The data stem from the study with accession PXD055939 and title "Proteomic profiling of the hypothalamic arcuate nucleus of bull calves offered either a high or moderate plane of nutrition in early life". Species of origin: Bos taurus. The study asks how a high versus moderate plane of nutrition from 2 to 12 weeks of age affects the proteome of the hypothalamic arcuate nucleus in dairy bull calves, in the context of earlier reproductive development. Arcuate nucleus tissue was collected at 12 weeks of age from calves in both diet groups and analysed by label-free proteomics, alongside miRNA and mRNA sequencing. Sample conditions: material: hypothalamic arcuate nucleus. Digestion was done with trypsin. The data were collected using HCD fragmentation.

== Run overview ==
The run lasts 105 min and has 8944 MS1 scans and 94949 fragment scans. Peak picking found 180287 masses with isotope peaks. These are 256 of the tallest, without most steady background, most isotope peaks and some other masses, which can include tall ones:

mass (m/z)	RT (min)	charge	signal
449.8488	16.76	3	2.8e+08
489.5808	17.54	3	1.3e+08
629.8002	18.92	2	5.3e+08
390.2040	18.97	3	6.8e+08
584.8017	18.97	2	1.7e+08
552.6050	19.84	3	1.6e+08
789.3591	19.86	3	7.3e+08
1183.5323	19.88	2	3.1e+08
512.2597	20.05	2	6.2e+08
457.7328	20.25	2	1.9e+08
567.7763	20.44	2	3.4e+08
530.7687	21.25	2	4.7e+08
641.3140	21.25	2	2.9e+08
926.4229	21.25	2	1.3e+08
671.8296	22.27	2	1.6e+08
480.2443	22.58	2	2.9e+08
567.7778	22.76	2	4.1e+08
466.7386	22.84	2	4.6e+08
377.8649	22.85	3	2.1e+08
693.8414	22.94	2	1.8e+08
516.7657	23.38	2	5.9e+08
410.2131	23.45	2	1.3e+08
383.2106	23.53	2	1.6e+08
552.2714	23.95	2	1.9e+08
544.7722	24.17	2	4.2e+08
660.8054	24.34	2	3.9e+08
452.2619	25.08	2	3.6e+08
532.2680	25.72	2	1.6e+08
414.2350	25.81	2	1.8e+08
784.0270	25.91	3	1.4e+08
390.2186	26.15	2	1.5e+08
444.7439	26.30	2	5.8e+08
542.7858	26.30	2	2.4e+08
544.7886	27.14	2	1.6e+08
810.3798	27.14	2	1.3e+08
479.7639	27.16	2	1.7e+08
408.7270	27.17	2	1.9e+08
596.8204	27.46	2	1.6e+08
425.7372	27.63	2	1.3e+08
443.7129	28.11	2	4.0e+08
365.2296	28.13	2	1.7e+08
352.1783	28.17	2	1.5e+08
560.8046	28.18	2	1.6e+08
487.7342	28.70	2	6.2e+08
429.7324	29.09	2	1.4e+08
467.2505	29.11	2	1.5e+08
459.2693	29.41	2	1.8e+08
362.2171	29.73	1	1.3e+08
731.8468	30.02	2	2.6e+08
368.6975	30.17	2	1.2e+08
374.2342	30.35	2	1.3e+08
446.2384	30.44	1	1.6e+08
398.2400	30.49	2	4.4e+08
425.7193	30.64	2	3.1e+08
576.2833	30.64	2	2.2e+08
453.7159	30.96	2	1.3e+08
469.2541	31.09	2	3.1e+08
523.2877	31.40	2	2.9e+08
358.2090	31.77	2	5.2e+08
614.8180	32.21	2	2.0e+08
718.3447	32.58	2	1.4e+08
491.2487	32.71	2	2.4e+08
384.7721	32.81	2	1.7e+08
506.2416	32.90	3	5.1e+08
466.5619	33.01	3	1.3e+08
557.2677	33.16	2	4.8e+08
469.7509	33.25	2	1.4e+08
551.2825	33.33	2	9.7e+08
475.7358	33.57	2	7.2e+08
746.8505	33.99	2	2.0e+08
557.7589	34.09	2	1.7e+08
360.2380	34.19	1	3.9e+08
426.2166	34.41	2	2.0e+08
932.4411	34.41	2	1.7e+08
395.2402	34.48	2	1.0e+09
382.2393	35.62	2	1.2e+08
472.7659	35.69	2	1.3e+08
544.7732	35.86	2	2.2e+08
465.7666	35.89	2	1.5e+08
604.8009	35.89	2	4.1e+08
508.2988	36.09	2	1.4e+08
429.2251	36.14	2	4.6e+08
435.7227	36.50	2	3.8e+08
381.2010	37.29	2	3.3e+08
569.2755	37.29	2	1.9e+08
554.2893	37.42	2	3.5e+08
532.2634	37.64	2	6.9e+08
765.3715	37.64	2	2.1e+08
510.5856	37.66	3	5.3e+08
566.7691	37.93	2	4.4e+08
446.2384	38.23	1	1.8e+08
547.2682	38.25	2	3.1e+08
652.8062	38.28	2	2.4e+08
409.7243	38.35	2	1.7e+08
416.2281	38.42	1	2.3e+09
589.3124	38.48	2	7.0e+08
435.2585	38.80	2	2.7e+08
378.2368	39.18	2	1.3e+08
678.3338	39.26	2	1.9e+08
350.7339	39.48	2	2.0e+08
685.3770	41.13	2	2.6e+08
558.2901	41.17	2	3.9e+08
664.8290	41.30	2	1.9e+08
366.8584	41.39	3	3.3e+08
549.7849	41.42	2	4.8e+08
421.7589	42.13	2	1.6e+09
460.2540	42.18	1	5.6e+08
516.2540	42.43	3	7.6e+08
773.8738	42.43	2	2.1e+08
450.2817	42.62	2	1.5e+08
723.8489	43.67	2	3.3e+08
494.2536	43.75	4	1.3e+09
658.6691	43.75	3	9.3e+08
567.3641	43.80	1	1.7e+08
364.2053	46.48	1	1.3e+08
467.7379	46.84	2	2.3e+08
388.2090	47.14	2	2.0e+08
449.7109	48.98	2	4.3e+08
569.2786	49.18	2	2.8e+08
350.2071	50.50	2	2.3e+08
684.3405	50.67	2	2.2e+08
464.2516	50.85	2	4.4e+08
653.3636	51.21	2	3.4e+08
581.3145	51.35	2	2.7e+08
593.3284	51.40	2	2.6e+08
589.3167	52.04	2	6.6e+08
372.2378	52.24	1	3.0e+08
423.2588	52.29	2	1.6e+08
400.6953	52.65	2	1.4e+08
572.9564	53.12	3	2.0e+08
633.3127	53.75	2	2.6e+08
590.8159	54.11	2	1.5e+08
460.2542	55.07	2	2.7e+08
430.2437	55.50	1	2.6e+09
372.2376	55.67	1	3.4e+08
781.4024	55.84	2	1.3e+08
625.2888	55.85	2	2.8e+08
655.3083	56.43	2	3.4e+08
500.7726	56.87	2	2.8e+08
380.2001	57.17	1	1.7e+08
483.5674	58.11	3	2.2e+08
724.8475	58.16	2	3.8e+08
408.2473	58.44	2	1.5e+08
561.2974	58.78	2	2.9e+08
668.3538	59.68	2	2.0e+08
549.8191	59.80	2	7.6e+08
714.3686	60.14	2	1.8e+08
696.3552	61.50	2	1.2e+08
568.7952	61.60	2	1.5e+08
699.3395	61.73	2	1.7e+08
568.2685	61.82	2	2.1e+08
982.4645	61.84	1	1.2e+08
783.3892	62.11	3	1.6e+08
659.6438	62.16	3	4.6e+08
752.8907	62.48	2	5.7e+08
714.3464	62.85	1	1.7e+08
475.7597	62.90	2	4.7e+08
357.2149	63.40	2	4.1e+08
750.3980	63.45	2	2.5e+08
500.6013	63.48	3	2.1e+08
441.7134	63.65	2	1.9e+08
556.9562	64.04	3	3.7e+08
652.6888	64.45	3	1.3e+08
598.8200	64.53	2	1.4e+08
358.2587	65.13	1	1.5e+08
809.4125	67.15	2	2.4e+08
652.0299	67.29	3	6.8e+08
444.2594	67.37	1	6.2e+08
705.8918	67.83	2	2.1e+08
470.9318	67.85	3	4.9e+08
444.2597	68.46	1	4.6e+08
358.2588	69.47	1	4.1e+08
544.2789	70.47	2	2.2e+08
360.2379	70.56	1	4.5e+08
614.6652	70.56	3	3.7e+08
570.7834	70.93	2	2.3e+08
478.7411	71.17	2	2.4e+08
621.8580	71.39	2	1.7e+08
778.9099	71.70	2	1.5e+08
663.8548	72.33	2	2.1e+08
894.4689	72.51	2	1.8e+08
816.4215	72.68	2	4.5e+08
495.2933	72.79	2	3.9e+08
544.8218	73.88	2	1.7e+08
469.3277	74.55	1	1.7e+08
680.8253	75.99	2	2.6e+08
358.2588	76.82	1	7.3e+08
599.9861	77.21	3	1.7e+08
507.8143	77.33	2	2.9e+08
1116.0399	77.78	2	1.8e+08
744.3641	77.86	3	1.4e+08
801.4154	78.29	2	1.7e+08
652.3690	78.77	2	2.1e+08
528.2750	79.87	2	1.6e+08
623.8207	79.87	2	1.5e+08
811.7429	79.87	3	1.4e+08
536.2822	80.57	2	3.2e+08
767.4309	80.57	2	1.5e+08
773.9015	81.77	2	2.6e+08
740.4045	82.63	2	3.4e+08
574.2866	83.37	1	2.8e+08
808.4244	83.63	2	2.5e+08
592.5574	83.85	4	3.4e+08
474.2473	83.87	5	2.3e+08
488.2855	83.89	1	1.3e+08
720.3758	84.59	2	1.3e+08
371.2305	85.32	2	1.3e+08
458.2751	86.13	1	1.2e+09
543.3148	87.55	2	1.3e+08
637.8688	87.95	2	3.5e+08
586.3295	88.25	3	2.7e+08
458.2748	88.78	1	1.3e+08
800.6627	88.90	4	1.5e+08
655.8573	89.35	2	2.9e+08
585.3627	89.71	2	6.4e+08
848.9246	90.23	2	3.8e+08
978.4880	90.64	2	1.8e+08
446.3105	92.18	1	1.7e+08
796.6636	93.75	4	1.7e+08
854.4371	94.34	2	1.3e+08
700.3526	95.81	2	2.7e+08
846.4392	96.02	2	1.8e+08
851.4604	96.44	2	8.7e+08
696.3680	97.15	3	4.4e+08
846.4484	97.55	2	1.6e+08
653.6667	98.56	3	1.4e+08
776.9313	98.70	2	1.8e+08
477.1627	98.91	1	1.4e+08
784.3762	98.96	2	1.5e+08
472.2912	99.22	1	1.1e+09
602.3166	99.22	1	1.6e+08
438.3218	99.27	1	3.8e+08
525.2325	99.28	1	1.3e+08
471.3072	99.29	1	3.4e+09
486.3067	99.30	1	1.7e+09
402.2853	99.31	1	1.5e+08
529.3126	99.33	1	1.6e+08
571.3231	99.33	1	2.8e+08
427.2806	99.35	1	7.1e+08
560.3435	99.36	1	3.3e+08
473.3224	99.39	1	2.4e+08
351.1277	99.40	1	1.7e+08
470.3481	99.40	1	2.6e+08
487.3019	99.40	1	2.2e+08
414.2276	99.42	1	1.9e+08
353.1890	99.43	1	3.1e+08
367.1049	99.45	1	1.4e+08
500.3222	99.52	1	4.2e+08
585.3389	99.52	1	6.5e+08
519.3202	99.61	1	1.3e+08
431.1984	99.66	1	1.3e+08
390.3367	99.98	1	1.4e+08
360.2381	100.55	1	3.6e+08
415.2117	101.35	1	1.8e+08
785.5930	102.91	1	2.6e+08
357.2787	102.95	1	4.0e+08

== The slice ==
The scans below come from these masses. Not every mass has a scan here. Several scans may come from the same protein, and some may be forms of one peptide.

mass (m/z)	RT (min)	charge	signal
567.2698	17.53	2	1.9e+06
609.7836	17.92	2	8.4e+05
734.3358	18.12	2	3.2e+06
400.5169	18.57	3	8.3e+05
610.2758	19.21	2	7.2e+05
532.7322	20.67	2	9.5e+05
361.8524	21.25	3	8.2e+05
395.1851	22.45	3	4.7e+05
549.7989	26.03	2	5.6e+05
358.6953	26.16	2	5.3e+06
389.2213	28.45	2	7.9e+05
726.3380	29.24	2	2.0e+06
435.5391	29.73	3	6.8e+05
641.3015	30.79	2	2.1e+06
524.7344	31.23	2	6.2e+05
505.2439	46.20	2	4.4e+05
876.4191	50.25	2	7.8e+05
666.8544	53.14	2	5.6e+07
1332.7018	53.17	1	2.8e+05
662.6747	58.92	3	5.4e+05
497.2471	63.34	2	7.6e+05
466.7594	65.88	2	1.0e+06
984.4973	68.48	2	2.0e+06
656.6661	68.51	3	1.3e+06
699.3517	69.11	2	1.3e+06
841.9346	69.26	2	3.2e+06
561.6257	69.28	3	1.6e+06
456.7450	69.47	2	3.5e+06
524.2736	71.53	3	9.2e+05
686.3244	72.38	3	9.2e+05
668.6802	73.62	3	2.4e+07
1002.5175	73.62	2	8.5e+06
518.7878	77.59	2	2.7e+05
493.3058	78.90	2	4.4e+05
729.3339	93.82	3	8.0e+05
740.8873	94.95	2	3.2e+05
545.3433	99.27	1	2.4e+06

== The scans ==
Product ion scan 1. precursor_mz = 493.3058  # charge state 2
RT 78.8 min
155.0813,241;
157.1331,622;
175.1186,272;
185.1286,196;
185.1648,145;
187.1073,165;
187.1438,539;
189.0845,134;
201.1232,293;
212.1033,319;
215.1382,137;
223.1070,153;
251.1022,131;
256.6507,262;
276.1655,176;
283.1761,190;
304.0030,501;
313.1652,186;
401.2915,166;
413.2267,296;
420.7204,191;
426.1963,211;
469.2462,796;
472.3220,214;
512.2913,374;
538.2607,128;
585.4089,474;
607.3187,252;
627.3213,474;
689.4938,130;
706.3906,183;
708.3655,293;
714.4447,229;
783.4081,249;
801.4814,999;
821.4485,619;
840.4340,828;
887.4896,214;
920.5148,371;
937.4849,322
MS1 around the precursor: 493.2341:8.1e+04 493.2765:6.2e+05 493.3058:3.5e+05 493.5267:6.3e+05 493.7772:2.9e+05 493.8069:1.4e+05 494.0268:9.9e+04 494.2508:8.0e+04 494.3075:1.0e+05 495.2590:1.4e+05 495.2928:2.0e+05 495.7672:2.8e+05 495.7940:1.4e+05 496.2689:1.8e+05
Annotated peaks:
  175.12 y1
  401.29 y3
  472.32 y4
  585.41 y5
  714.44 y6
  801.48 y7
  185.13 b2
  157.13 a2
Putative IDs:
#1 ALSELALLR | 99%
Further peaks fit a co-eluting peptide: TIDAHGLLVLPGGVDVHTR (4+, m/z 493.28): b2 215.14, y2 276.17, y3 413.23, y4 512.29, b5 538.26, y5 627.32, b7 708.37, y7 783.41, b8 821.45, y8 840.43, b9 920.51, y9 937.48

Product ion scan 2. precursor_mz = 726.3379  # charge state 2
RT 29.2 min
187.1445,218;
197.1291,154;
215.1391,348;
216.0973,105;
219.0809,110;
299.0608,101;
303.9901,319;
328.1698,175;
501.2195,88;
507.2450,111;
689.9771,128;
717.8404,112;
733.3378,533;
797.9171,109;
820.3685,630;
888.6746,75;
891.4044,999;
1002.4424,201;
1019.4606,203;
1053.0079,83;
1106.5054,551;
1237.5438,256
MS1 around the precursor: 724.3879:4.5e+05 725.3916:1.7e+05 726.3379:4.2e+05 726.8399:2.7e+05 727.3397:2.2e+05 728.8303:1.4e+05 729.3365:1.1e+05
Annotated peaks:
  507.25 y5
  733.34 y7
  820.37 y8
  891.40 y9
  1019.46 y10
  1106.51 y11
  1237.54 y12
  215.14 b2
  1002.44 y10-NH3
  197.13 b2-H2O
  328.17 b3-H2O
  187.14 a2
  216.10 int SQ
  219.08 int MS
Putative IDs:
#1 LTMSQASPEASSDK | 99%

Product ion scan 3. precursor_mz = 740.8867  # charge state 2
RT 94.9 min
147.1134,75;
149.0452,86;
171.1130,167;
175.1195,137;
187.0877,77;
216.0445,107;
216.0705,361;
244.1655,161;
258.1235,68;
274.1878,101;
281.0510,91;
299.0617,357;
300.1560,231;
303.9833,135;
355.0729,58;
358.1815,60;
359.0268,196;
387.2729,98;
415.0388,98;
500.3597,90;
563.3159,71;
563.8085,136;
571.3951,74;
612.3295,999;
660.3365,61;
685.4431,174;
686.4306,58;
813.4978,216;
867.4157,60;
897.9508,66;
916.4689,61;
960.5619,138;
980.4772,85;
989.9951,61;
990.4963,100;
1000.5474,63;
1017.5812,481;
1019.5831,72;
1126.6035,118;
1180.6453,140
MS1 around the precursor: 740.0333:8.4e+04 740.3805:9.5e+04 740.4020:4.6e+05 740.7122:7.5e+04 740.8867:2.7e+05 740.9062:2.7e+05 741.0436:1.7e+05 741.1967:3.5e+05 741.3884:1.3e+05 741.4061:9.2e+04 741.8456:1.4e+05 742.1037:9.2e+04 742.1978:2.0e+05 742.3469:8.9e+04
Annotated peaks:
  147.11 y1
  244.17 y2
  916.47 y8
  1126.60 y10
  563.81 y10²⁺
  612.33 y11²⁺
  258.12 b2
Putative IDs:
#1 AWPPILDTDDLPK | 90%
Further peaks fit a co-eluting peptide: LGEYGFQNALIVR (2+, m/z 740.40): b2 171.11, y1 175.12, y2 274.19, b3 300.16, y3 387.27, y4 500.36, y5 571.40, y6 685.44, y7 813.50, y8 960.56, y9 1017.58, y10 1180.65

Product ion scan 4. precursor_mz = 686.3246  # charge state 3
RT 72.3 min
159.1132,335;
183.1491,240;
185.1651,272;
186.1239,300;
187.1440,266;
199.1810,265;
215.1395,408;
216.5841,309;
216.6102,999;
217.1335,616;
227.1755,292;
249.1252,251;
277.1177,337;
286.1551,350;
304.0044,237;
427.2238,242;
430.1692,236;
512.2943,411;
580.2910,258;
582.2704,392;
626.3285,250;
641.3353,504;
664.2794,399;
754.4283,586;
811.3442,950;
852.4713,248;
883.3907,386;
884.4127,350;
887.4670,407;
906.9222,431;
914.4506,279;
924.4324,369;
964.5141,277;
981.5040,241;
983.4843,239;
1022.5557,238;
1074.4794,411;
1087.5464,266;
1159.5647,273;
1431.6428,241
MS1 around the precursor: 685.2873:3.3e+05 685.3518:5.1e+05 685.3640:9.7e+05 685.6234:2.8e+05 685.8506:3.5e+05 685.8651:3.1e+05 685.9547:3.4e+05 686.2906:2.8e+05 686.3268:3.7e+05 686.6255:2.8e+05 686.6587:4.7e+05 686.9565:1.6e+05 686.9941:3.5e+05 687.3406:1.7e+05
Annotated peaks:
  512.29 y4
  641.34 y5
  754.43 y6
  914.45 y7
  1074.48 y8
  1431.64 y11
  906.92 y15²⁺
  626.33 b6
  884.41 b8
  983.48 b9
  883.39 b15-H2O²⁺
  217.13 a2
Putative IDs:
#1 PFGPQVEEVC[+57.0215]C[+57.0215]LETHVR | 99%

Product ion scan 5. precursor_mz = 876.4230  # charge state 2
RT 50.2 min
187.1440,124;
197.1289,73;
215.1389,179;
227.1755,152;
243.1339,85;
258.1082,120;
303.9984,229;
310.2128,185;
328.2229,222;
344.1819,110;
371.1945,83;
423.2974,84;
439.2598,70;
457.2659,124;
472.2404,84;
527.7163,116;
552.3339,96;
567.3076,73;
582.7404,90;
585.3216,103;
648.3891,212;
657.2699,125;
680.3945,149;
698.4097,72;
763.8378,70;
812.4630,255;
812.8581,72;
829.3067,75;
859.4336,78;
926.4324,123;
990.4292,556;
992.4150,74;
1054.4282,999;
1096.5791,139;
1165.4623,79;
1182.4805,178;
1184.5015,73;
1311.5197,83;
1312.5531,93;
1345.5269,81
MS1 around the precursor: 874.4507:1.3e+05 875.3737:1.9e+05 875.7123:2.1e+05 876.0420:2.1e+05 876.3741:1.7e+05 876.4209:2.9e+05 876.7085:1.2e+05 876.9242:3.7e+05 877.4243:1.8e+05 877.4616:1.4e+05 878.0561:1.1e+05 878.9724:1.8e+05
Annotated peaks:
  657.27 y5
  829.31 y7
  1054.43 y9
  527.72 y9²⁺
  1182.48 y10
  1311.52 y11
  227.18 b2
  328.22 b3
  698.41 b6
  990.43 y9-CH4SO
  1165.46 y10-NH3
  582.74 y10-H2O²⁺
  310.21 b3-H2O
  423.30 b4-H2O
  552.33 b5-H2O
  680.39 b6-H2O
  187.14 int LT-CO
  197.13 int LT-H2O
  215.14 int LT
  243.13 int LE
  258.11 int EQ
  344.18 int TLE
  371.19 int LEQ
  457.27 int LTLE
  472.24 int TLEQ
Putative IDs:
#1 LLTLEQPQGDSM[+15.9949]M[+15.9949]TR | 99%

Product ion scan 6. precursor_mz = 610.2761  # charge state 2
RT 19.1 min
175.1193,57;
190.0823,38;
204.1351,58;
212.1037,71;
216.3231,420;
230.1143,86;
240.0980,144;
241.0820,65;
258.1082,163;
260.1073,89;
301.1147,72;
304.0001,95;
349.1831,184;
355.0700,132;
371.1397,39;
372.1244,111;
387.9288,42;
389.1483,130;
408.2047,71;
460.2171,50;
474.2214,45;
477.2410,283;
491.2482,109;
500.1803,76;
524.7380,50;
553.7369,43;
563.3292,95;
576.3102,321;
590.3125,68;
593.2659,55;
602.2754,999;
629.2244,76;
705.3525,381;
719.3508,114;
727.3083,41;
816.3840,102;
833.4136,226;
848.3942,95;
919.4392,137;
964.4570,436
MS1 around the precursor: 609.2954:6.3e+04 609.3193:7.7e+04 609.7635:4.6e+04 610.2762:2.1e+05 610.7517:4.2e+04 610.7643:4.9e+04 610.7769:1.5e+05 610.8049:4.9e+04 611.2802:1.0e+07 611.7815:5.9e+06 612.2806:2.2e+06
Annotated peaks:
  204.14 y2
  491.25 y5
  590.31 y6
  719.35 y7
  848.39 y8
  919.44 y9
  460.22 y9²⁺
  301.11 b3
  474.22 y5-NH3
Putative IDs:
#1 DGQAEEVATN[+0.9840]GK | 85%

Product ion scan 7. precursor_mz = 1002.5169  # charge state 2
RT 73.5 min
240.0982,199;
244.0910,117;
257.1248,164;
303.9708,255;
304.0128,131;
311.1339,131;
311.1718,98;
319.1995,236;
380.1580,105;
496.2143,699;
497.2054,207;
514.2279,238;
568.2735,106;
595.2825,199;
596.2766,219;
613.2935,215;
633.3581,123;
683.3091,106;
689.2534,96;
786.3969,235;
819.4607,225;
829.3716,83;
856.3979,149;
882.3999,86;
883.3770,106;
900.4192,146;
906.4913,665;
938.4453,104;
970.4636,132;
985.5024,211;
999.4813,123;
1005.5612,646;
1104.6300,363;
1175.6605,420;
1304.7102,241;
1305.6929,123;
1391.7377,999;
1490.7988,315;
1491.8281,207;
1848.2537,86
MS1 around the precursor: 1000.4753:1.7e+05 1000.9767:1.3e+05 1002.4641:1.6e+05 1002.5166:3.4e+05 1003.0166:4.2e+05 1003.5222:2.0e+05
Annotated peaks:
  319.20 y3
  633.36 y6
  819.46 y8
  906.49 y9
  1005.56 y10
  1104.63 y11
  1175.66 y12
  1304.71 y13
  1391.74 y14
  1490.80 y15
  514.23 b5
  613.29 b6
  829.37 b8
  999.48 b10
  240.10 b2-H2O
  311.13 b3-H2O
  496.21 b5-H2O
  497.21 b5-NH3
  595.28 b6-H2O
  882.40 b9-H2O
  883.38 b9-NH3
  257.12 int ANA
Putative IDs:
#1 EQANAVSEAVVSSVNTVATK | 99%

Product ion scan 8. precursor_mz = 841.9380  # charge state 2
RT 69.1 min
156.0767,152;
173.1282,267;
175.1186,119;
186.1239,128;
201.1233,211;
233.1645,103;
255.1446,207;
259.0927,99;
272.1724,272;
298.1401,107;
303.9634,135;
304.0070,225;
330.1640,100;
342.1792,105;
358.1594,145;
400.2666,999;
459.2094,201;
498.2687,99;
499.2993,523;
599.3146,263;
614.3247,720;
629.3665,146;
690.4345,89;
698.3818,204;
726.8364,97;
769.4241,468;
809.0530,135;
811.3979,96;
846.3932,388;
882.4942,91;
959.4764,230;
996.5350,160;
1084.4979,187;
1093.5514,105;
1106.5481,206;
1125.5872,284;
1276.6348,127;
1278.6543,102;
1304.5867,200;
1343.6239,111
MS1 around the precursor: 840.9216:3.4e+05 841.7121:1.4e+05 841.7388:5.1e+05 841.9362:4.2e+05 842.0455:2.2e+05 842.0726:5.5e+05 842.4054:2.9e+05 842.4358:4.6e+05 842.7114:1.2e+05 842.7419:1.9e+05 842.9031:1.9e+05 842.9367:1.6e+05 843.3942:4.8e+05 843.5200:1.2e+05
Annotated peaks:
  156.08 y1
  255.14 y2
  498.27 y5
  599.31 y6
  698.38 y7
  769.42 y8
  882.49 y9
  996.54 y10
  1125.59 y11
  201.12 b2
  330.16 b3
  459.21 b4
  173.13 a2
  358.16 int VEE
Putative IDs:
#1 TVEEVENIAVTSGVVH | 99%

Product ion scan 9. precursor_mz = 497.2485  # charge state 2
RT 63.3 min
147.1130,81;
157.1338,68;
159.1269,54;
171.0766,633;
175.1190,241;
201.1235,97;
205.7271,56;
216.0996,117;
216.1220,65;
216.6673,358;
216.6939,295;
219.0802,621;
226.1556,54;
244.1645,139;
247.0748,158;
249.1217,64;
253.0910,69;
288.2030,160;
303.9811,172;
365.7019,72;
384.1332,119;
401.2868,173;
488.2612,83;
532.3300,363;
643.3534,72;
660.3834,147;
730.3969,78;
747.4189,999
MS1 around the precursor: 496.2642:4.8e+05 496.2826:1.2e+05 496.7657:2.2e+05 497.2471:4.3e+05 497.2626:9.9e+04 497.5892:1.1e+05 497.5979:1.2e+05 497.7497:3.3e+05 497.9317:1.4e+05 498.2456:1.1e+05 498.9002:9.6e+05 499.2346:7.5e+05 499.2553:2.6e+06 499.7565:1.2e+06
Annotated peaks:
  175.12 y1
  288.20 y2
  401.29 y3
  532.33 y4
  660.38 y5
  747.42 y6
  247.07 b2
  643.35 y5-NH3
  730.40 y6-NH3
  365.70 y6-NH3²⁺
  219.08 a2
  216.10 int SQ
Putative IDs:
#1 DMSQMILR | 99%

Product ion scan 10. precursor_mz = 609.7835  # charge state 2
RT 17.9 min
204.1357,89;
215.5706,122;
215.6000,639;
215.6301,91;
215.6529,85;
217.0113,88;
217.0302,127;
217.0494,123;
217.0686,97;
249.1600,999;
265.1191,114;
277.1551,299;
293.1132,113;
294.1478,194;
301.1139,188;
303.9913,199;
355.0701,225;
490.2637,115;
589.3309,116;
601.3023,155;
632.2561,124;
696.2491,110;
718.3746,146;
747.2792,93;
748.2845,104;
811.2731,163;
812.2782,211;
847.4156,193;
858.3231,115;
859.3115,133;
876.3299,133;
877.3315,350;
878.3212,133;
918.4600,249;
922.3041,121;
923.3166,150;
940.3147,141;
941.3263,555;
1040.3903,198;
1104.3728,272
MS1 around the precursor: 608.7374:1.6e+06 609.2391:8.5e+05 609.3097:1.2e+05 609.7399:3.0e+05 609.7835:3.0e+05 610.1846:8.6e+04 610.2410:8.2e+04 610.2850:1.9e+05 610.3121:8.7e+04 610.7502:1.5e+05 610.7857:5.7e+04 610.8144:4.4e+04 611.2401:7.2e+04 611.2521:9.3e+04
Against scan 6, this peptide measures about 0.99 Da lighter. The peaks in common include scan 6's b3 and y2. Moved by the same mass: scan 6's y5 to 490.26, y6 to 589.33, y7 to 718.37, y8 to 847.42, y9 to 918.46.
Annotated peaks:
  204.14 y2
  490.26 y5
  589.33 y6
  718.37 y7
  847.42 y8
  918.46 y9
  301.11 b3
Putative IDs:
#1 DGQAEEVATNGK | 90%

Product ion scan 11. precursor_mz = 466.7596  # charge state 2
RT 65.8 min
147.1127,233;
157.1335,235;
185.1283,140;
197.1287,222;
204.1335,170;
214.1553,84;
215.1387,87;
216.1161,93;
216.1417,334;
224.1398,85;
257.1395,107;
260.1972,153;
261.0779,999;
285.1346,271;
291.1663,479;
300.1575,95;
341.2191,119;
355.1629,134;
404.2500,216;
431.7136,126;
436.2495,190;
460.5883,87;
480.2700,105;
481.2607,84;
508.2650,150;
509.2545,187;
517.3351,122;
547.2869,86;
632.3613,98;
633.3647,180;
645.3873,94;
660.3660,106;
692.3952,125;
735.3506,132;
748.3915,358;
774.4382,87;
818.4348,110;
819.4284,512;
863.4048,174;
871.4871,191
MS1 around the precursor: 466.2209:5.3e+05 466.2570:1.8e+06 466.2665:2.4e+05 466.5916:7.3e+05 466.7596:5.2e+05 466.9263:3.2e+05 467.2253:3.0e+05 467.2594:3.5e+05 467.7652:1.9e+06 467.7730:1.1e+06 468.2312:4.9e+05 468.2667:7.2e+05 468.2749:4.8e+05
Annotated peaks:
  147.11 y1
  260.20 y2
  633.36 y5
  748.39 y6
  819.43 y7
  185.13 b2
  300.16 b3
  157.13 a2
Putative IDs:
#1 IADLMELK | 99%
Further peaks fit a co-eluting peptide: QLFHPEQLISGK (3+, m/z 466.26): y2 204.13, y3 291.17, y4 404.25, y5 517.34, y7 774.44, y8 871.49

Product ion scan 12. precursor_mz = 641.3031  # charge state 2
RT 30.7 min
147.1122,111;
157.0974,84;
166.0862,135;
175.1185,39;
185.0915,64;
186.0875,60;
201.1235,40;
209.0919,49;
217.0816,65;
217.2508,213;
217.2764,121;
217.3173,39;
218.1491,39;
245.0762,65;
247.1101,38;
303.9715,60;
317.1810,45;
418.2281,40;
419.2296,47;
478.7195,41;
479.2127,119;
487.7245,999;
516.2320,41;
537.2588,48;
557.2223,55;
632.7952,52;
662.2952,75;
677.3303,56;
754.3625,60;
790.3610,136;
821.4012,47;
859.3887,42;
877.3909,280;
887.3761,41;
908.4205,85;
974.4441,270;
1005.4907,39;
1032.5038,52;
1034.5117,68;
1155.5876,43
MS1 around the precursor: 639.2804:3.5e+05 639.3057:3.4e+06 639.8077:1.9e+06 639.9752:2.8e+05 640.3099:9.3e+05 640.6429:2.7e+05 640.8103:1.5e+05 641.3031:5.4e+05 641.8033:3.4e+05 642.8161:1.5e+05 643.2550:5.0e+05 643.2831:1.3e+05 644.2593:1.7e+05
Annotated peaks:
  147.11 y1
  218.15 y2
  418.23 y4
  662.30 y6
  790.36 y7
  877.39 y8
  974.44 y9
  487.72 y9²⁺
  537.26 y10²⁺
  209.09 b2
  201.12 y2-NH3
  516.23 y5-NH3
  859.39 y8-H2O
  478.72 y9-H2O²⁺
  479.21 y9-NH3²⁺
  632.80 p-NH3²⁺
  157.10 int PS-CO
  185.09 int PS
  217.08 int ED-CO
  245.08 int ED
  557.22 int PSQED
Putative IDs:
#1 [-17.0265]-QPVPSQEDEAAK | 99%

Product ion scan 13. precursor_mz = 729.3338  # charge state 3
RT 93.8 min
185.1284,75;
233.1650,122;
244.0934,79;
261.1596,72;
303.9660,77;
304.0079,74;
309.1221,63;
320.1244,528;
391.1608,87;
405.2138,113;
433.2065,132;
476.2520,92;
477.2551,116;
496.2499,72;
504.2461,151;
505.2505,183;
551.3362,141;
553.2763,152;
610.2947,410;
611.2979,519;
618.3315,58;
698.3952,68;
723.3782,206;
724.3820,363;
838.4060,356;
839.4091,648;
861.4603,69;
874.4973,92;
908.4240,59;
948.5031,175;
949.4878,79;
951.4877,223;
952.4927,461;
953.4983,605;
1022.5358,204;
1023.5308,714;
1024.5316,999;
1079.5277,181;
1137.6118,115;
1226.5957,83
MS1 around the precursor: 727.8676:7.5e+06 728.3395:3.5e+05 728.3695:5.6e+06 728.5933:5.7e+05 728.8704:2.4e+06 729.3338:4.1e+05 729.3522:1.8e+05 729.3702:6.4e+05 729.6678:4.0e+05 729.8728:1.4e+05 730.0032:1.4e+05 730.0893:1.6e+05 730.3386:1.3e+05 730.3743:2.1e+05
Annotated peaks:
  551.34 y5
  698.40 y6
  861.46 y7
  948.50 y8
  1079.53 y9
  1226.60 y10
Putative IDs:
#1 ESQGNESDLFMSYFPHGLK | 90%
Further peaks fit a co-eluting peptide: GDFIALDLGGSSFR (2+, m/z 727.87): b3 320.12, b4 433.21, y4 496.25, b5 504.25, y6 610.29, y7 723.38, y8 838.41, y9 951.49

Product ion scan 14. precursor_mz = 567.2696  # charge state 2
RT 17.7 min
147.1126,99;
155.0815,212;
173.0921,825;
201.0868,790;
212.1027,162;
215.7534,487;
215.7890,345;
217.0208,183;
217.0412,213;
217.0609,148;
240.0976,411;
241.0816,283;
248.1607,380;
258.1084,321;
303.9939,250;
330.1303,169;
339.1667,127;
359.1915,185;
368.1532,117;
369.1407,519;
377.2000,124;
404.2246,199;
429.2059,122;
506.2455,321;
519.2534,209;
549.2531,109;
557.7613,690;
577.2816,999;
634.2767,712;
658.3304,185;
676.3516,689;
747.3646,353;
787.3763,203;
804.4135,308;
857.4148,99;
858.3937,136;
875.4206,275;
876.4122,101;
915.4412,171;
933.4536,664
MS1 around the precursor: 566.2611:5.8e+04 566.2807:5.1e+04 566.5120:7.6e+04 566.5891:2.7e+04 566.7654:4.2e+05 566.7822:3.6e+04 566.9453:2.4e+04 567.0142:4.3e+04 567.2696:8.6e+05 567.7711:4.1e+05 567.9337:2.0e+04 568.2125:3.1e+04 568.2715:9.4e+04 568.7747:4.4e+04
Annotated peaks:
  147.11 y1
  248.16 y2
  377.20 y3
  506.25 y4
  577.28 y5
  676.35 y6
  804.41 y7
  933.45 y8
  201.09 b2
  330.13 b3
  359.19 y3-H2O
  787.38 y7-NH3
  915.44 y8-H2O
  173.09 a2
  240.10 int EQ-H2O
  258.11 int EQ
Putative IDs:
#1 AEEQVAEETK | 99%

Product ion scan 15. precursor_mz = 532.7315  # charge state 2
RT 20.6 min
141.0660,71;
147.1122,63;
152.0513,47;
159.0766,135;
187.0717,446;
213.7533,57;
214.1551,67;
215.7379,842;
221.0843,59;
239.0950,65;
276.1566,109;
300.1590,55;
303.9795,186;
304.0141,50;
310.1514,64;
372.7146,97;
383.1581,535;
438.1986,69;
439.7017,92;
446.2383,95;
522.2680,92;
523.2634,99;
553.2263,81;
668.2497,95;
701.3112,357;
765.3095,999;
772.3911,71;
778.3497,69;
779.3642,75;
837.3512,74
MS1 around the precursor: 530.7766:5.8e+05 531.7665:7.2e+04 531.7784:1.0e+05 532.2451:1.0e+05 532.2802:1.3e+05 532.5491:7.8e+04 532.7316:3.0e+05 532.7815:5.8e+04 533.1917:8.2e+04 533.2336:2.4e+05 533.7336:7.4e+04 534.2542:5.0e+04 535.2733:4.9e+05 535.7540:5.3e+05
Annotated peaks:
  147.11 y1
  438.20 y4
  553.23 y5
  668.25 y6
  765.31 y7
  383.16 y7²⁺
  439.70 y8²⁺
  187.07 b2
  300.16 b3
  701.31 y7-CH4SO
  159.08 a2
Putative IDs:
#1 GEIPDDM[+15.9949]GSK | 99%

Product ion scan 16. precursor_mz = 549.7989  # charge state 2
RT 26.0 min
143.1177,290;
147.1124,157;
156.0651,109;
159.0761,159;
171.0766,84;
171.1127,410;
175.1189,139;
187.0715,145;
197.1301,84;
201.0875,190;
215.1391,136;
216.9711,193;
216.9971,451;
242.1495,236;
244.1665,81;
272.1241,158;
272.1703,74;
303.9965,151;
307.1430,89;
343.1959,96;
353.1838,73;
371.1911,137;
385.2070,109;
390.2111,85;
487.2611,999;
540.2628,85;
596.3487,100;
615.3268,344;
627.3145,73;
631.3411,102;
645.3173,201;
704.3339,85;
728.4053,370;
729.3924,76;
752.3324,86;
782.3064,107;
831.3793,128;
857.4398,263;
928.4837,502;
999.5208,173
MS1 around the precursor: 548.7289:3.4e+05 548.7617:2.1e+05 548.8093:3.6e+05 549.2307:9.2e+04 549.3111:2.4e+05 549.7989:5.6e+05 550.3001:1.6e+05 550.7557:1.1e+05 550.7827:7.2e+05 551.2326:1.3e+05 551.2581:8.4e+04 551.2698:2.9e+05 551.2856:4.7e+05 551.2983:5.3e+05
Annotated peaks:
  175.12 y1
  390.21 y3
  487.26 y4
  615.33 y5
  728.41 y6
  857.44 y7
  928.48 y8
  999.52 y9
  171.11 b2
  242.15 b3
  371.19 b4
  353.18 b4-H2O
  143.12 a2
  343.20 a4
  201.09 int AE
  272.12 int AAE
  385.21 int AAEL
Putative IDs:
#1 VAAELQPSQR | 99%

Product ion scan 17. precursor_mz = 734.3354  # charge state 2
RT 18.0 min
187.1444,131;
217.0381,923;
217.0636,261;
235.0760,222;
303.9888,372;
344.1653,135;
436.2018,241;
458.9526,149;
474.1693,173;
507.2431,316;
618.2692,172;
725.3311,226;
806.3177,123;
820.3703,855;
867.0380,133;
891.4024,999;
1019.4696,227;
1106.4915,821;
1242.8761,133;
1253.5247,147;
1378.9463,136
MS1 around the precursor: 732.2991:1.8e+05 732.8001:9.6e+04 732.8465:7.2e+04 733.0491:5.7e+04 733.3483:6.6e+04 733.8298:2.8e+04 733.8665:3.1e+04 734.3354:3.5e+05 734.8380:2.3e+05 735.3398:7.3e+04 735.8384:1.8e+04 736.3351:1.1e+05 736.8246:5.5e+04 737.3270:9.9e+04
Relative to scan 2, the neutral mass is about 16.00 Da heavier. The peaks in common include scan 2's y5, y8, y9, y10 and y11. Shifted by that mass: scan 2's y12 to 1253.52.
Annotated peaks:
  436.20 y4
  507.24 y5
  820.37 y8
  891.40 y9
  1019.47 y10
  1106.49 y11
  1253.52 y12
  618.27 y6-H2O
  344.17 b3-H2O
  187.14 a2
  725.33 p-H2O²⁺
  217.06 int M[+15.9949]S-H2O
  235.08 int M[+15.9949]S
Putative IDs:
#1 LTM[+15.9949]SQASPEASSDK | 99%

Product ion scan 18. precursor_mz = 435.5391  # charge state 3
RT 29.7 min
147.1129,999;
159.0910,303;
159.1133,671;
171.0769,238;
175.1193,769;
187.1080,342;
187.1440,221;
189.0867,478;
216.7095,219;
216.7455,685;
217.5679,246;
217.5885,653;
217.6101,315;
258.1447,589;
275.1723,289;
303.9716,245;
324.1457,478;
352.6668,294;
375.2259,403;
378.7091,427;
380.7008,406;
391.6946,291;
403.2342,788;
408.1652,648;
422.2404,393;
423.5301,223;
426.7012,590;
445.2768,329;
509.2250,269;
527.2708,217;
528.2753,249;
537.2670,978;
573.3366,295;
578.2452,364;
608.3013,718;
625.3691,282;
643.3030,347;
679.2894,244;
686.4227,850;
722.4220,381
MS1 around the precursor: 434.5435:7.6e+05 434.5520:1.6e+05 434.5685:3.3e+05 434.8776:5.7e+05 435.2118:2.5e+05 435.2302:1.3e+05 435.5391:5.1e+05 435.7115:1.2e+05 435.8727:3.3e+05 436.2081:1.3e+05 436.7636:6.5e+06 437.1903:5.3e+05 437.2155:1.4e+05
Annotated peaks:
  147.11 y1
  275.17 y2
  422.24 y3
  537.27 y4
  608.30 y5
  324.15 b2
  509.23 b5
  258.14 y2-NH3
  578.25 b6-H2O
  679.29 b7-H2O
  159.09 imm(W)
Putative IDs:
#1 WHGAGSTADFQK | 99%

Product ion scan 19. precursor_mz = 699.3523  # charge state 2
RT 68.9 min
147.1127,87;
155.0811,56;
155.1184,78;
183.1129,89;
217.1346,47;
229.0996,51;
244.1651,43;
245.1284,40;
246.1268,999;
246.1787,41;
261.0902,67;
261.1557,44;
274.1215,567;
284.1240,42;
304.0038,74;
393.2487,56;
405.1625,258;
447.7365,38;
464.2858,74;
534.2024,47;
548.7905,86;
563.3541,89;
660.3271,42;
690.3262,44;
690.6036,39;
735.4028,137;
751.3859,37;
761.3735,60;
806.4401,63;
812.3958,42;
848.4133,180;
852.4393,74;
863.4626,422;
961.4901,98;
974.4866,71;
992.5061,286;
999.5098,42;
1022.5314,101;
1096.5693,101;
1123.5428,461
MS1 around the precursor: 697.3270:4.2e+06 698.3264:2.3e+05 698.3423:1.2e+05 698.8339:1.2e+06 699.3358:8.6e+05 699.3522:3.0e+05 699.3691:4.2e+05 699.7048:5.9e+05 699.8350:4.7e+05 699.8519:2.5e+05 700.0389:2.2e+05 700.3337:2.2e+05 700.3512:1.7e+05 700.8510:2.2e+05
Annotated peaks:
  147.11 y1
  261.16 y3
  751.39 y7
  852.44 y8
  999.51 y9
  1096.57 y10
  548.79 y10²⁺
  155.08 b2-H2O
  284.12 b3-H2O
Putative IDs:
#1 ATEPFTYDVIGGK | 90%
Further peaks fit a co-eluting peptide: C[+57.0215]LMEGAGDVAFVK (2+, m/z 698.84): y2 246.18, b2 274.12, y3 393.25, b3 405.16, y4 464.29, b4 534.20, y5 563.35, y7 735.40, y8 806.44, y9 863.46, y10 992.51, y11 1123.54

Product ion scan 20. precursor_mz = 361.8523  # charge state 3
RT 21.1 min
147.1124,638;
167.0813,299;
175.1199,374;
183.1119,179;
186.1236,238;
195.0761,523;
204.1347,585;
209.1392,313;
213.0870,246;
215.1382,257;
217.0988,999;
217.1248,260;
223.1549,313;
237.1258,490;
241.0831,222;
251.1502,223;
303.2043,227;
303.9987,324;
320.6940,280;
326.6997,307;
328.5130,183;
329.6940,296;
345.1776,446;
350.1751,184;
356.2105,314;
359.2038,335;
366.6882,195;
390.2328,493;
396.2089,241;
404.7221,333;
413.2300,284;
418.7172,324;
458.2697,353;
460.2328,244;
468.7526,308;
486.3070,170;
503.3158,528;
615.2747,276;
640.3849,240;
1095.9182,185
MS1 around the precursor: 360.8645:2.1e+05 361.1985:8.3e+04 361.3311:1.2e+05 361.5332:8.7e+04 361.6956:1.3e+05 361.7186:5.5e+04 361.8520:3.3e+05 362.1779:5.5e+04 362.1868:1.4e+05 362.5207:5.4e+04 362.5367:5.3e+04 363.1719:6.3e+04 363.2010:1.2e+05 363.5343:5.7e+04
Annotated peaks:
  147.11 y1
  204.13 y2
  303.20 y3
  390.23 y4
  503.32 y5
  640.38 y6
  320.69 y6²⁺
  356.21 y7²⁺
  413.23 y8²⁺
  186.12 y2-H2O
  404.72 y8-NH3²⁺
  468.75 y9-H2O²⁺
  241.08 b2-H2O
Putative IDs:
#1 EENAHLSVGK | 99%

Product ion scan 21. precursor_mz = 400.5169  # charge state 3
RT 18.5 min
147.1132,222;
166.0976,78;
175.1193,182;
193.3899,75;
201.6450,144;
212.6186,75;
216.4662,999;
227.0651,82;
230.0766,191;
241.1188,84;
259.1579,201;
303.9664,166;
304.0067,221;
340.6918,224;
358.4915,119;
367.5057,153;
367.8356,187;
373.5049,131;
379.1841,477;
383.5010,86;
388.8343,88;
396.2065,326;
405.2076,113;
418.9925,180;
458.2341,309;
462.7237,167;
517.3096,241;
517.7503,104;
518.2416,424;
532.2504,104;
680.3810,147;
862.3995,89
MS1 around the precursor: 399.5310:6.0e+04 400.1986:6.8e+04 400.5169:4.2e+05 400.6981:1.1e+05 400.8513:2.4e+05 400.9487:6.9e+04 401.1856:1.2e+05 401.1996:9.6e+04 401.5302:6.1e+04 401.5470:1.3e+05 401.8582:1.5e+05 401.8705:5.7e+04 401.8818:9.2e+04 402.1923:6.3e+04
Annotated peaks:
  147.11 y1
  201.65 y3²⁺
  517.31 y4
  259.16 y4²⁺
  680.38 y5
  340.69 y5²⁺
  405.21 y6²⁺
  462.72 y7²⁺
  396.21 y6-H2O²⁺
  517.75 y8-H2O²⁺
  518.24 y8-NH3²⁺
  379.18 p-CH4SO³⁺
Putative IDs:
#1 M[+15.9949]QDEYDRVK | 99%

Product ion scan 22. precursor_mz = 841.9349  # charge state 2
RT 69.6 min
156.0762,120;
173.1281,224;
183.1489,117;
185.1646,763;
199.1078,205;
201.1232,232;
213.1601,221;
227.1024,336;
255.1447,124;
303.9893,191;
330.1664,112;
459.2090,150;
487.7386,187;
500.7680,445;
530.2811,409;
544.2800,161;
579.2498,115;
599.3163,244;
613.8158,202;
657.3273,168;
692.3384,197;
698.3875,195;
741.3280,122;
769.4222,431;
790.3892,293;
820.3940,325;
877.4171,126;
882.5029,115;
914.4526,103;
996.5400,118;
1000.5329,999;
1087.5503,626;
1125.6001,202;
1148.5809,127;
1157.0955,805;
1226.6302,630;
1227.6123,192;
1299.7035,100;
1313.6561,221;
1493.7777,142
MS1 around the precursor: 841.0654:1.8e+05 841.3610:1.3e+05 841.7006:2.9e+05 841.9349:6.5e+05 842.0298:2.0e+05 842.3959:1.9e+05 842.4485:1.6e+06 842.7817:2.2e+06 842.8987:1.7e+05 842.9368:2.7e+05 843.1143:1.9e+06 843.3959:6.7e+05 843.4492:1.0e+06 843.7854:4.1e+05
The same precursor as scan 8. The peaks in common include that scan's y1, y2, y6, y7, y8, y9, y10 and y11.
Annotated peaks:
  156.08 y1
  255.14 y2
  599.32 y6
  698.39 y7
  769.42 y8
  882.50 y9
  996.54 y10
  1125.60 y11
  201.12 b2
  330.17 b3
  459.21 b4
  914.45 b8
  173.13 a2
Putative IDs:
#1 TVEEVENIAVTSGVVH | 99%

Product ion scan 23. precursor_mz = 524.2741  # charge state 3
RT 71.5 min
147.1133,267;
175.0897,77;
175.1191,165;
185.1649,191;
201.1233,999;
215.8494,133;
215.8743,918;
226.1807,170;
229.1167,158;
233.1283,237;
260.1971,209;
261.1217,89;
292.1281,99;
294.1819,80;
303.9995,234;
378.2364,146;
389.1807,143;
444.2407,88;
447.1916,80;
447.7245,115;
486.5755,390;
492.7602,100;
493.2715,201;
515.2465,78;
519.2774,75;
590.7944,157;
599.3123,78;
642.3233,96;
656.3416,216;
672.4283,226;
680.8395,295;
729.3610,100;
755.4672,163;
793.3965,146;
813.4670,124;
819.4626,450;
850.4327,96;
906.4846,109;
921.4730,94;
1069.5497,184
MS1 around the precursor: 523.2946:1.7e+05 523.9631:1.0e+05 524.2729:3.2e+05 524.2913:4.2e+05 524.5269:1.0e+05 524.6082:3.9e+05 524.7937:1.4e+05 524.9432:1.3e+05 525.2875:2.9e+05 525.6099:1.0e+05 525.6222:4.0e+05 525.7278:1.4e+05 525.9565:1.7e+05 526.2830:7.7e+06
Annotated peaks:
  147.11 y1
  294.18 y2
  656.34 y5
  793.40 y6
  906.48 y7
  1069.55 y8
  599.31 y9²⁺
  680.84 y10²⁺
  729.36 y11²⁺
  590.79 y9-NH3²⁺
  389.18 int PYQ
Putative IDs:
#1 LPYQYLHYAQFK | 99%

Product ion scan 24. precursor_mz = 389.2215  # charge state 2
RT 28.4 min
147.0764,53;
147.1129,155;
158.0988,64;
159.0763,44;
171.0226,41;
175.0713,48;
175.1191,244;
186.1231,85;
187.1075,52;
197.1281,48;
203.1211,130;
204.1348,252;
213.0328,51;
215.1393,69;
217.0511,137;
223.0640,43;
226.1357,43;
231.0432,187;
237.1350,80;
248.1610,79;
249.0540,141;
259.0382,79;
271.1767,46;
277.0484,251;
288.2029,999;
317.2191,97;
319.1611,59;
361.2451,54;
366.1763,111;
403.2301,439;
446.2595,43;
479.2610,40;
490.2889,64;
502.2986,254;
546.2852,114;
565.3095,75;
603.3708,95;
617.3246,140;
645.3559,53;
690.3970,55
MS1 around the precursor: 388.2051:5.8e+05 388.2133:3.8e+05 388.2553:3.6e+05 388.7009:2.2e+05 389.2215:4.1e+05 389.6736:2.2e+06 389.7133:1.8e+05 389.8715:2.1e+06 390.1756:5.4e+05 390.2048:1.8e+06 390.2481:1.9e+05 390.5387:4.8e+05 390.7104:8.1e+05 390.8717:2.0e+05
Annotated peaks:
  147.11 y1
  248.16 y2
  361.25 y3
  490.29 y4
  603.37 y5
  690.40 y6
  175.07 b2
  237.14 y4-NH3²⁺
  147.08 a2
Putative IDs:
#1 SSIELTK | 90%

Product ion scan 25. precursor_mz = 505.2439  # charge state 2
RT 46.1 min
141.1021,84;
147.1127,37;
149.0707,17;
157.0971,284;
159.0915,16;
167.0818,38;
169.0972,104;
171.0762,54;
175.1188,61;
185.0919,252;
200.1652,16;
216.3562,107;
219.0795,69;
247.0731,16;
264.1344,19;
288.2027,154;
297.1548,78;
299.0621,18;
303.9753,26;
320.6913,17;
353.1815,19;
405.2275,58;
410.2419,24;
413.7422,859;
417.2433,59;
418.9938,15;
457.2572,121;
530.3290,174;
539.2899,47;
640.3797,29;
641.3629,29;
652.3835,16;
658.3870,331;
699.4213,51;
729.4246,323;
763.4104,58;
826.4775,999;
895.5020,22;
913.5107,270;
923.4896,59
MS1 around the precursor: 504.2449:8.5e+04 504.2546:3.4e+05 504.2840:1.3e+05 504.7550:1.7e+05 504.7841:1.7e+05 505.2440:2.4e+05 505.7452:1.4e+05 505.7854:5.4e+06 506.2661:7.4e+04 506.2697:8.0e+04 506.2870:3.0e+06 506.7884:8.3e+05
Relative to scan 9, this peptide measures about 15.99 Da heavier. Recurring here: that scan's b2, y1 and y2. Shifted by that mass: scan 9's y6 to 763.41.
Annotated peaks:
  175.12 y1
  288.20 y2
  763.41 y6
  247.07 b2
  219.08 a2
Putative IDs:
#1 DMSQM[+15.9949]ILR | 90%

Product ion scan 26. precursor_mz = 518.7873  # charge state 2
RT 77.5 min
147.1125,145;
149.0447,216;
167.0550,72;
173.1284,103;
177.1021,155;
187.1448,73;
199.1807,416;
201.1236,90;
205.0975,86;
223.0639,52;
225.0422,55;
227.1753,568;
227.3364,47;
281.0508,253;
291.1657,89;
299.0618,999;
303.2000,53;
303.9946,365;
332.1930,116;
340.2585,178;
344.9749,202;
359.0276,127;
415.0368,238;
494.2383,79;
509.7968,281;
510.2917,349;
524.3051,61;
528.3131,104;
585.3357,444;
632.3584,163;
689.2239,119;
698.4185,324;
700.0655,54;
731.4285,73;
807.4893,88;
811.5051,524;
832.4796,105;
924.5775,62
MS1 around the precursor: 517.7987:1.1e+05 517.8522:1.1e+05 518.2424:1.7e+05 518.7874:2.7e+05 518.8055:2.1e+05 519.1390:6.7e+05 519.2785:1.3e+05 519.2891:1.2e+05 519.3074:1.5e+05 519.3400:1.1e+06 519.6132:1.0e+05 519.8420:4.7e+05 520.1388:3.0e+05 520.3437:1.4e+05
Annotated peaks:
  147.11 y1
  291.17 y3
  632.36 y6
  731.43 y7
  832.48 y8
  205.10 b2
  177.10 a2
Putative IDs:
#1 GFTVDLLSGK | 90%
Further peaks fit a co-eluting peptide: ILLLGPVGAGK (2+, m/z 519.34): b2 227.18, y4 332.19, b3 340.26, y6 528.31, y7 585.34, y8 698.42, y9 811.51

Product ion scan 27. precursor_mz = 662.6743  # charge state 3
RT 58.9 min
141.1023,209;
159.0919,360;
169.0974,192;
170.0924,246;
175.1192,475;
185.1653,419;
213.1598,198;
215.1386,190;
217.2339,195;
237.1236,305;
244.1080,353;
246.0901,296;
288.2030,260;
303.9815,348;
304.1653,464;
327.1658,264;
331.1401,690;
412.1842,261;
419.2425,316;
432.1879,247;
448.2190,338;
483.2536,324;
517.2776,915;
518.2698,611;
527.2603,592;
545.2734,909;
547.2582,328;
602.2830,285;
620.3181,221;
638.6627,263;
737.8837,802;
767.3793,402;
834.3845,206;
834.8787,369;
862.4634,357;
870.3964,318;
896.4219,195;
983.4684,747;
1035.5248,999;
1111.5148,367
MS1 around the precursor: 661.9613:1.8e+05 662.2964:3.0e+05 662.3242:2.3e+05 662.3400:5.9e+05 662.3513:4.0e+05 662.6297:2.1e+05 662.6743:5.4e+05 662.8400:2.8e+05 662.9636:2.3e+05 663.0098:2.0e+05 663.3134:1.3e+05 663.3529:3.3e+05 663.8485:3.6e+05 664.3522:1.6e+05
Annotated peaks:
  175.12 y1
  1035.52 y9
  518.27 y9²⁺
  737.88 y14²⁺
  638.66 y18³⁺
  169.10 b2
  412.18 b4
  141.10 a2
  327.17 int PASA
  419.24 int IPAH
Putative IDs:
#1 APQDVPASAIPAHLEPTDR isolated at M+1 | 80%

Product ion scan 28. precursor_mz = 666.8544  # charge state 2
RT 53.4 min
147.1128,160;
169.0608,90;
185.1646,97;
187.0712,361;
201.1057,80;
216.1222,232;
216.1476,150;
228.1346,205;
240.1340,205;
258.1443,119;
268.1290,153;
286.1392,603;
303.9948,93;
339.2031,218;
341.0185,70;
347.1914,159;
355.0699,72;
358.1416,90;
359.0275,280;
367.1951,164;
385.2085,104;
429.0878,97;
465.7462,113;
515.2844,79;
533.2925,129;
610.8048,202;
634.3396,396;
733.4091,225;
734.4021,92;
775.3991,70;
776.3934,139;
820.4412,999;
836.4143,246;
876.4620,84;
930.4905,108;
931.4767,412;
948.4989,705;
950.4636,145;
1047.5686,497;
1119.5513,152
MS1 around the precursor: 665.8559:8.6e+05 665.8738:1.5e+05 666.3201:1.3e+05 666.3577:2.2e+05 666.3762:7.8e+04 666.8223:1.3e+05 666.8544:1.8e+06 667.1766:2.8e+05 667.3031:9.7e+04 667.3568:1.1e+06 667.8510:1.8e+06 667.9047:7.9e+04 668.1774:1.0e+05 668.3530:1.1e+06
Annotated peaks:
  147.11 y1
  347.19 y3
  533.29 y5
  634.34 y6
  733.41 y7
  820.44 y8
  948.50 y9
  1047.57 y10
  187.07 b2
  286.14 b3
  385.21 b4
  515.28 y5-H2O
  930.49 y9-H2O
  931.48 y9-NH3
  465.75 y9-H2O²⁺
  169.06 b2-H2O
  268.13 b3-H2O
  367.20 b4-H2O
  258.14 a3
  228.13 int VQ
Putative IDs:
#1 EGVVQSVTSVAEK | 99%

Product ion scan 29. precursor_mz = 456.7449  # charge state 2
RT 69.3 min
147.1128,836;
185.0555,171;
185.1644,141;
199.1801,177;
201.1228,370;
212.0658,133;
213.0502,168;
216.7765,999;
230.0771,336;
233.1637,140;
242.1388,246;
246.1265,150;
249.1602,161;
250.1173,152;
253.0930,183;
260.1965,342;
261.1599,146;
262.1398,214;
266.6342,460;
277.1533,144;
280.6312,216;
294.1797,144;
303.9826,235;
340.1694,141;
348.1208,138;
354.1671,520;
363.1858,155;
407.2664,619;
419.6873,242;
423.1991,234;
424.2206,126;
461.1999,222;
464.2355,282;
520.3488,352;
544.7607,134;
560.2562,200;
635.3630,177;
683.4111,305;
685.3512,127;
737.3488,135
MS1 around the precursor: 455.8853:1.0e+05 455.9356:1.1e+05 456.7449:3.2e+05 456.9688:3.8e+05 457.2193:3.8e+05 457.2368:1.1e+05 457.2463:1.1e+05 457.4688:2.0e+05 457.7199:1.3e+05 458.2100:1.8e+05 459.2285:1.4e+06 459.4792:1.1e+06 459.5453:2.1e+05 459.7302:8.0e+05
Annotated peaks:
  147.11 y1
  260.20 y2
  407.27 y3
  520.35 y4
  683.41 y5
  230.08 b2
  212.07 b2-H2O
  213.05 b2-NH3
  424.22 int YLF
Putative IDs:
#1 DNYLFLK | 99%
Further peaks fit a co-eluting peptide: HDLGHFMLHC[+57.0215]LTTDK (4+, m/z 456.97): b2 253.09, y2 262.14, y3 363.19, b4 423.20, y4 464.24, b5 560.26, y6 737.35

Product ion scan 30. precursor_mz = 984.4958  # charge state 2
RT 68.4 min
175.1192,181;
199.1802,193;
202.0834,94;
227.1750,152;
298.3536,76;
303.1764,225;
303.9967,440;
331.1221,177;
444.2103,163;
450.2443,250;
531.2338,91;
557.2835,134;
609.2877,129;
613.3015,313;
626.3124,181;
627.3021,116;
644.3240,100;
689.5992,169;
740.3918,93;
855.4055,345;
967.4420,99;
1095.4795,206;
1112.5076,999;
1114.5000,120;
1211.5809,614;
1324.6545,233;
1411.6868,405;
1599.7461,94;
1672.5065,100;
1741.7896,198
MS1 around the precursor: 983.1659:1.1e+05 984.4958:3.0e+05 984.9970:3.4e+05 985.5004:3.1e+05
Annotated peaks:
  175.12 y1
  303.18 y2
  450.24 y3
  613.30 y4
  855.41 y6
  1112.51 y8
  1211.58 y9
  1324.65 y10
  1411.69 y11
  1741.79 y14
  227.18 b2
  557.28 b5
  644.32 b6
  1095.48 y8-NH3
  626.31 b6-H2O
  627.30 b6-NH3
  740.39 b7-NH3
  199.18 a2
  202.08 int SN
  331.12 int SNE
  444.21 int LSNE
Putative IDs:
#1 ILSNESLVQENQYFQR | 99%

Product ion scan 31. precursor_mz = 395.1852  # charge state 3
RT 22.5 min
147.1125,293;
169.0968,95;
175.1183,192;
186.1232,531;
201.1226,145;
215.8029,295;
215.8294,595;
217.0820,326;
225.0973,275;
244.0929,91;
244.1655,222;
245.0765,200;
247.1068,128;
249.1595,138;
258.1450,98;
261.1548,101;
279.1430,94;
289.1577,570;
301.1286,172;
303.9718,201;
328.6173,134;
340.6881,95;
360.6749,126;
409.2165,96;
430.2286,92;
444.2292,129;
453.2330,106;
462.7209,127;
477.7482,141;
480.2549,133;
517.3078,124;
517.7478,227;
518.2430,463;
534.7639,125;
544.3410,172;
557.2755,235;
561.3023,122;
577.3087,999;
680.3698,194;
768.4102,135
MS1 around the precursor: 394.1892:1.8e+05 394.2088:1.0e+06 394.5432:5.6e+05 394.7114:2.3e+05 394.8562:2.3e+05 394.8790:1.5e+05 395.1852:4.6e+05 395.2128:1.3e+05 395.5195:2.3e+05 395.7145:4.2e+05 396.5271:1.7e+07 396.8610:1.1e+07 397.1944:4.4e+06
Against scan 21, this peptide measures about 16.00 Da lighter. Shared peaks include scan 21's y1, y4, y5, y5²⁺ and y7²⁺.
Annotated peaks:
  147.11 y1
  517.31 y4
  680.37 y5
  340.69 y5²⁺
  462.72 y7²⁺
  517.75 y8-H2O²⁺
  518.24 y8-NH3²⁺
Putative IDs:
#1 MQDEYDRVK | 95%

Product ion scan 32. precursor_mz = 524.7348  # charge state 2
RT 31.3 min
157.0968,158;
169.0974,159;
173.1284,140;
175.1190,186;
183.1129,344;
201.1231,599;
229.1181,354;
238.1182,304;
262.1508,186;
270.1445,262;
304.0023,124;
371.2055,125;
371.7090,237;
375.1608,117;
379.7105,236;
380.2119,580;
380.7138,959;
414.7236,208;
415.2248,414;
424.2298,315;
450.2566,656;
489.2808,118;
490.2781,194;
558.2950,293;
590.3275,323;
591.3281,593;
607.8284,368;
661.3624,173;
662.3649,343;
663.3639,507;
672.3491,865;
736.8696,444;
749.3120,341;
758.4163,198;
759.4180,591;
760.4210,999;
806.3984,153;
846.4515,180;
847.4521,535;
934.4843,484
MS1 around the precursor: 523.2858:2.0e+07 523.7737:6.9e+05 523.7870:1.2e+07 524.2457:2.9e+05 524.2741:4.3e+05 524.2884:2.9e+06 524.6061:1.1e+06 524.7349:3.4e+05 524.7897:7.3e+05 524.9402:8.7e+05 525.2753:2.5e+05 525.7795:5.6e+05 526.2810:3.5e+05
Annotated peaks:
  749.31 y7
  375.16 y7²⁺
Putative IDs:
#1 GEIPDDMGSK | 60%
Further peaks fit a co-eluting peptide: LSSPATLNSR (2+, m/z 523.29): y1 175.12, b2 201.12, y2 262.15, y4 489.28, y5 590.33, y6 661.36, y7 758.42

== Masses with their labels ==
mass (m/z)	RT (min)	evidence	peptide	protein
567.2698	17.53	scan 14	AEEQVAEETK	SNCG
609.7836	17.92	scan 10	DGQAEEVATNGK	PADI2
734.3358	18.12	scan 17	LTM[+15.9949]SQASPEASSDK	PADI2
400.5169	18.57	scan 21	M[+15.9949]QDEYDRVK	IFI16
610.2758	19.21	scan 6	DGQAEEVATN[+0.9840]GK	PADI2
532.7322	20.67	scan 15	GEIPDDM[+15.9949]GSK	DLG1
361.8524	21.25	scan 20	EENAHLSVGK	IFI16
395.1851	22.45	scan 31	MQDEYDRVK	IFI16
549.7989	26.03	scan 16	VAAELQPSQR	TNS2
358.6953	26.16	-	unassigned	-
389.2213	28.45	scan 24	SSIELTK	ELMO1
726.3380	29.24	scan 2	LTMSQASPEASSDK	PADI2
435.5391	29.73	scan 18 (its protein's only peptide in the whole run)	WHGAGSTADFQK	ADP-ribosyl cyclase/cyclic ADP-ribose hydrolase 1 (A0ABI0NSS5) (rests on one peptide)
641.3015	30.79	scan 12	[-17.0265]-QPVPSQEDEAAK	SNCG
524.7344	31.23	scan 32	GEIPDDMGSK (uncertain)	DLG1, if the peptide is right
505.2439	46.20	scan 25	DMSQM[+15.9949]ILR	PADI2
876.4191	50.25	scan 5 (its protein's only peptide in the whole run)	LLTLEQPQGDSM[+15.9949]M[+15.9949]TR	COMTD1 (rests on one peptide)
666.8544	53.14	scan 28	EGVVQSVTSVAEK	SNCG
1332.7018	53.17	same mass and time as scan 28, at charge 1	EGVVQSVTSVAEK	SNCG
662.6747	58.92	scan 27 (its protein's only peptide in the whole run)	APQDVPASAIPAHLEPTDR isolated at M+1 (uncertain)	WNK2, if the peptide is right (rests on one peptide)
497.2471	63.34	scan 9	DMSQMILR	PADI2
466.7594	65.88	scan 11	IADLMELK	IFI16
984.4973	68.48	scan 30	ILSNESLVQENQYFQR	PADI2
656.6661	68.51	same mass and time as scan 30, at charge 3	ILSNESLVQENQYFQR	PADI2
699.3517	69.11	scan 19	ATEPFTYDVIGGK	IFI16
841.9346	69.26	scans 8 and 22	TVEEVENIAVTSGVVH	SNCG
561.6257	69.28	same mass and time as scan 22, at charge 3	TVEEVENIAVTSGVVH	SNCG
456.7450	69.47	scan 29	DNYLFLK	PADI2
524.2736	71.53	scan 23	LPYQYLHYAQFK	P3H4
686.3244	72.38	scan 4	PFGPQVEEVC[+57.0215]C[+57.0215]LETHVR	PADI2
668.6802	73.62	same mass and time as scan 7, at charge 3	EQANAVSEAVVSSVNTVATK	SNCG
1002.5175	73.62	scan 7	EQANAVSEAVVSSVNTVATK	SNCG
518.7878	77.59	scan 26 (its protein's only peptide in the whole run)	GFTVDLLSGK	LGALS8 (rests on one peptide)
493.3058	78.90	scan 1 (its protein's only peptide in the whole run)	ALSELALLR	SLC18A2 (rests on one peptide)
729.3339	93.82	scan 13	ESQGNESDLFMSYFPHGLK	CAPG
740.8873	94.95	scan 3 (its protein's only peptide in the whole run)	AWPPILDTDDLPK	DIP2C (rests on one peptide)
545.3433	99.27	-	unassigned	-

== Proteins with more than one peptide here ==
- Scans 2, 4, 6, 9, 10, 17, 25, 29 and 30: 6 peptides of Protein-arginine deiminase (PADI2, A0ABI0NS39). These scans cover residues 55-66, 79-92, 180-187, 338-344, 553-568 and 625-641 of its 687 residues.
- Scans 7, 8, 12, 14, 22 and 28: 5 peptides of Gamma-synuclein (SNCG, Q9NZ50). These scans cover residues 46-58, 61-96 and 102-123 of its 127 residues.
- Scans 11, 19, 20, 21 and 31: 4 peptides of Uncharacterized protein (IFI16, A0A3Q1MUY5). These scans cover residues 39-55, 189-198 and 281-293 of its 467 residues.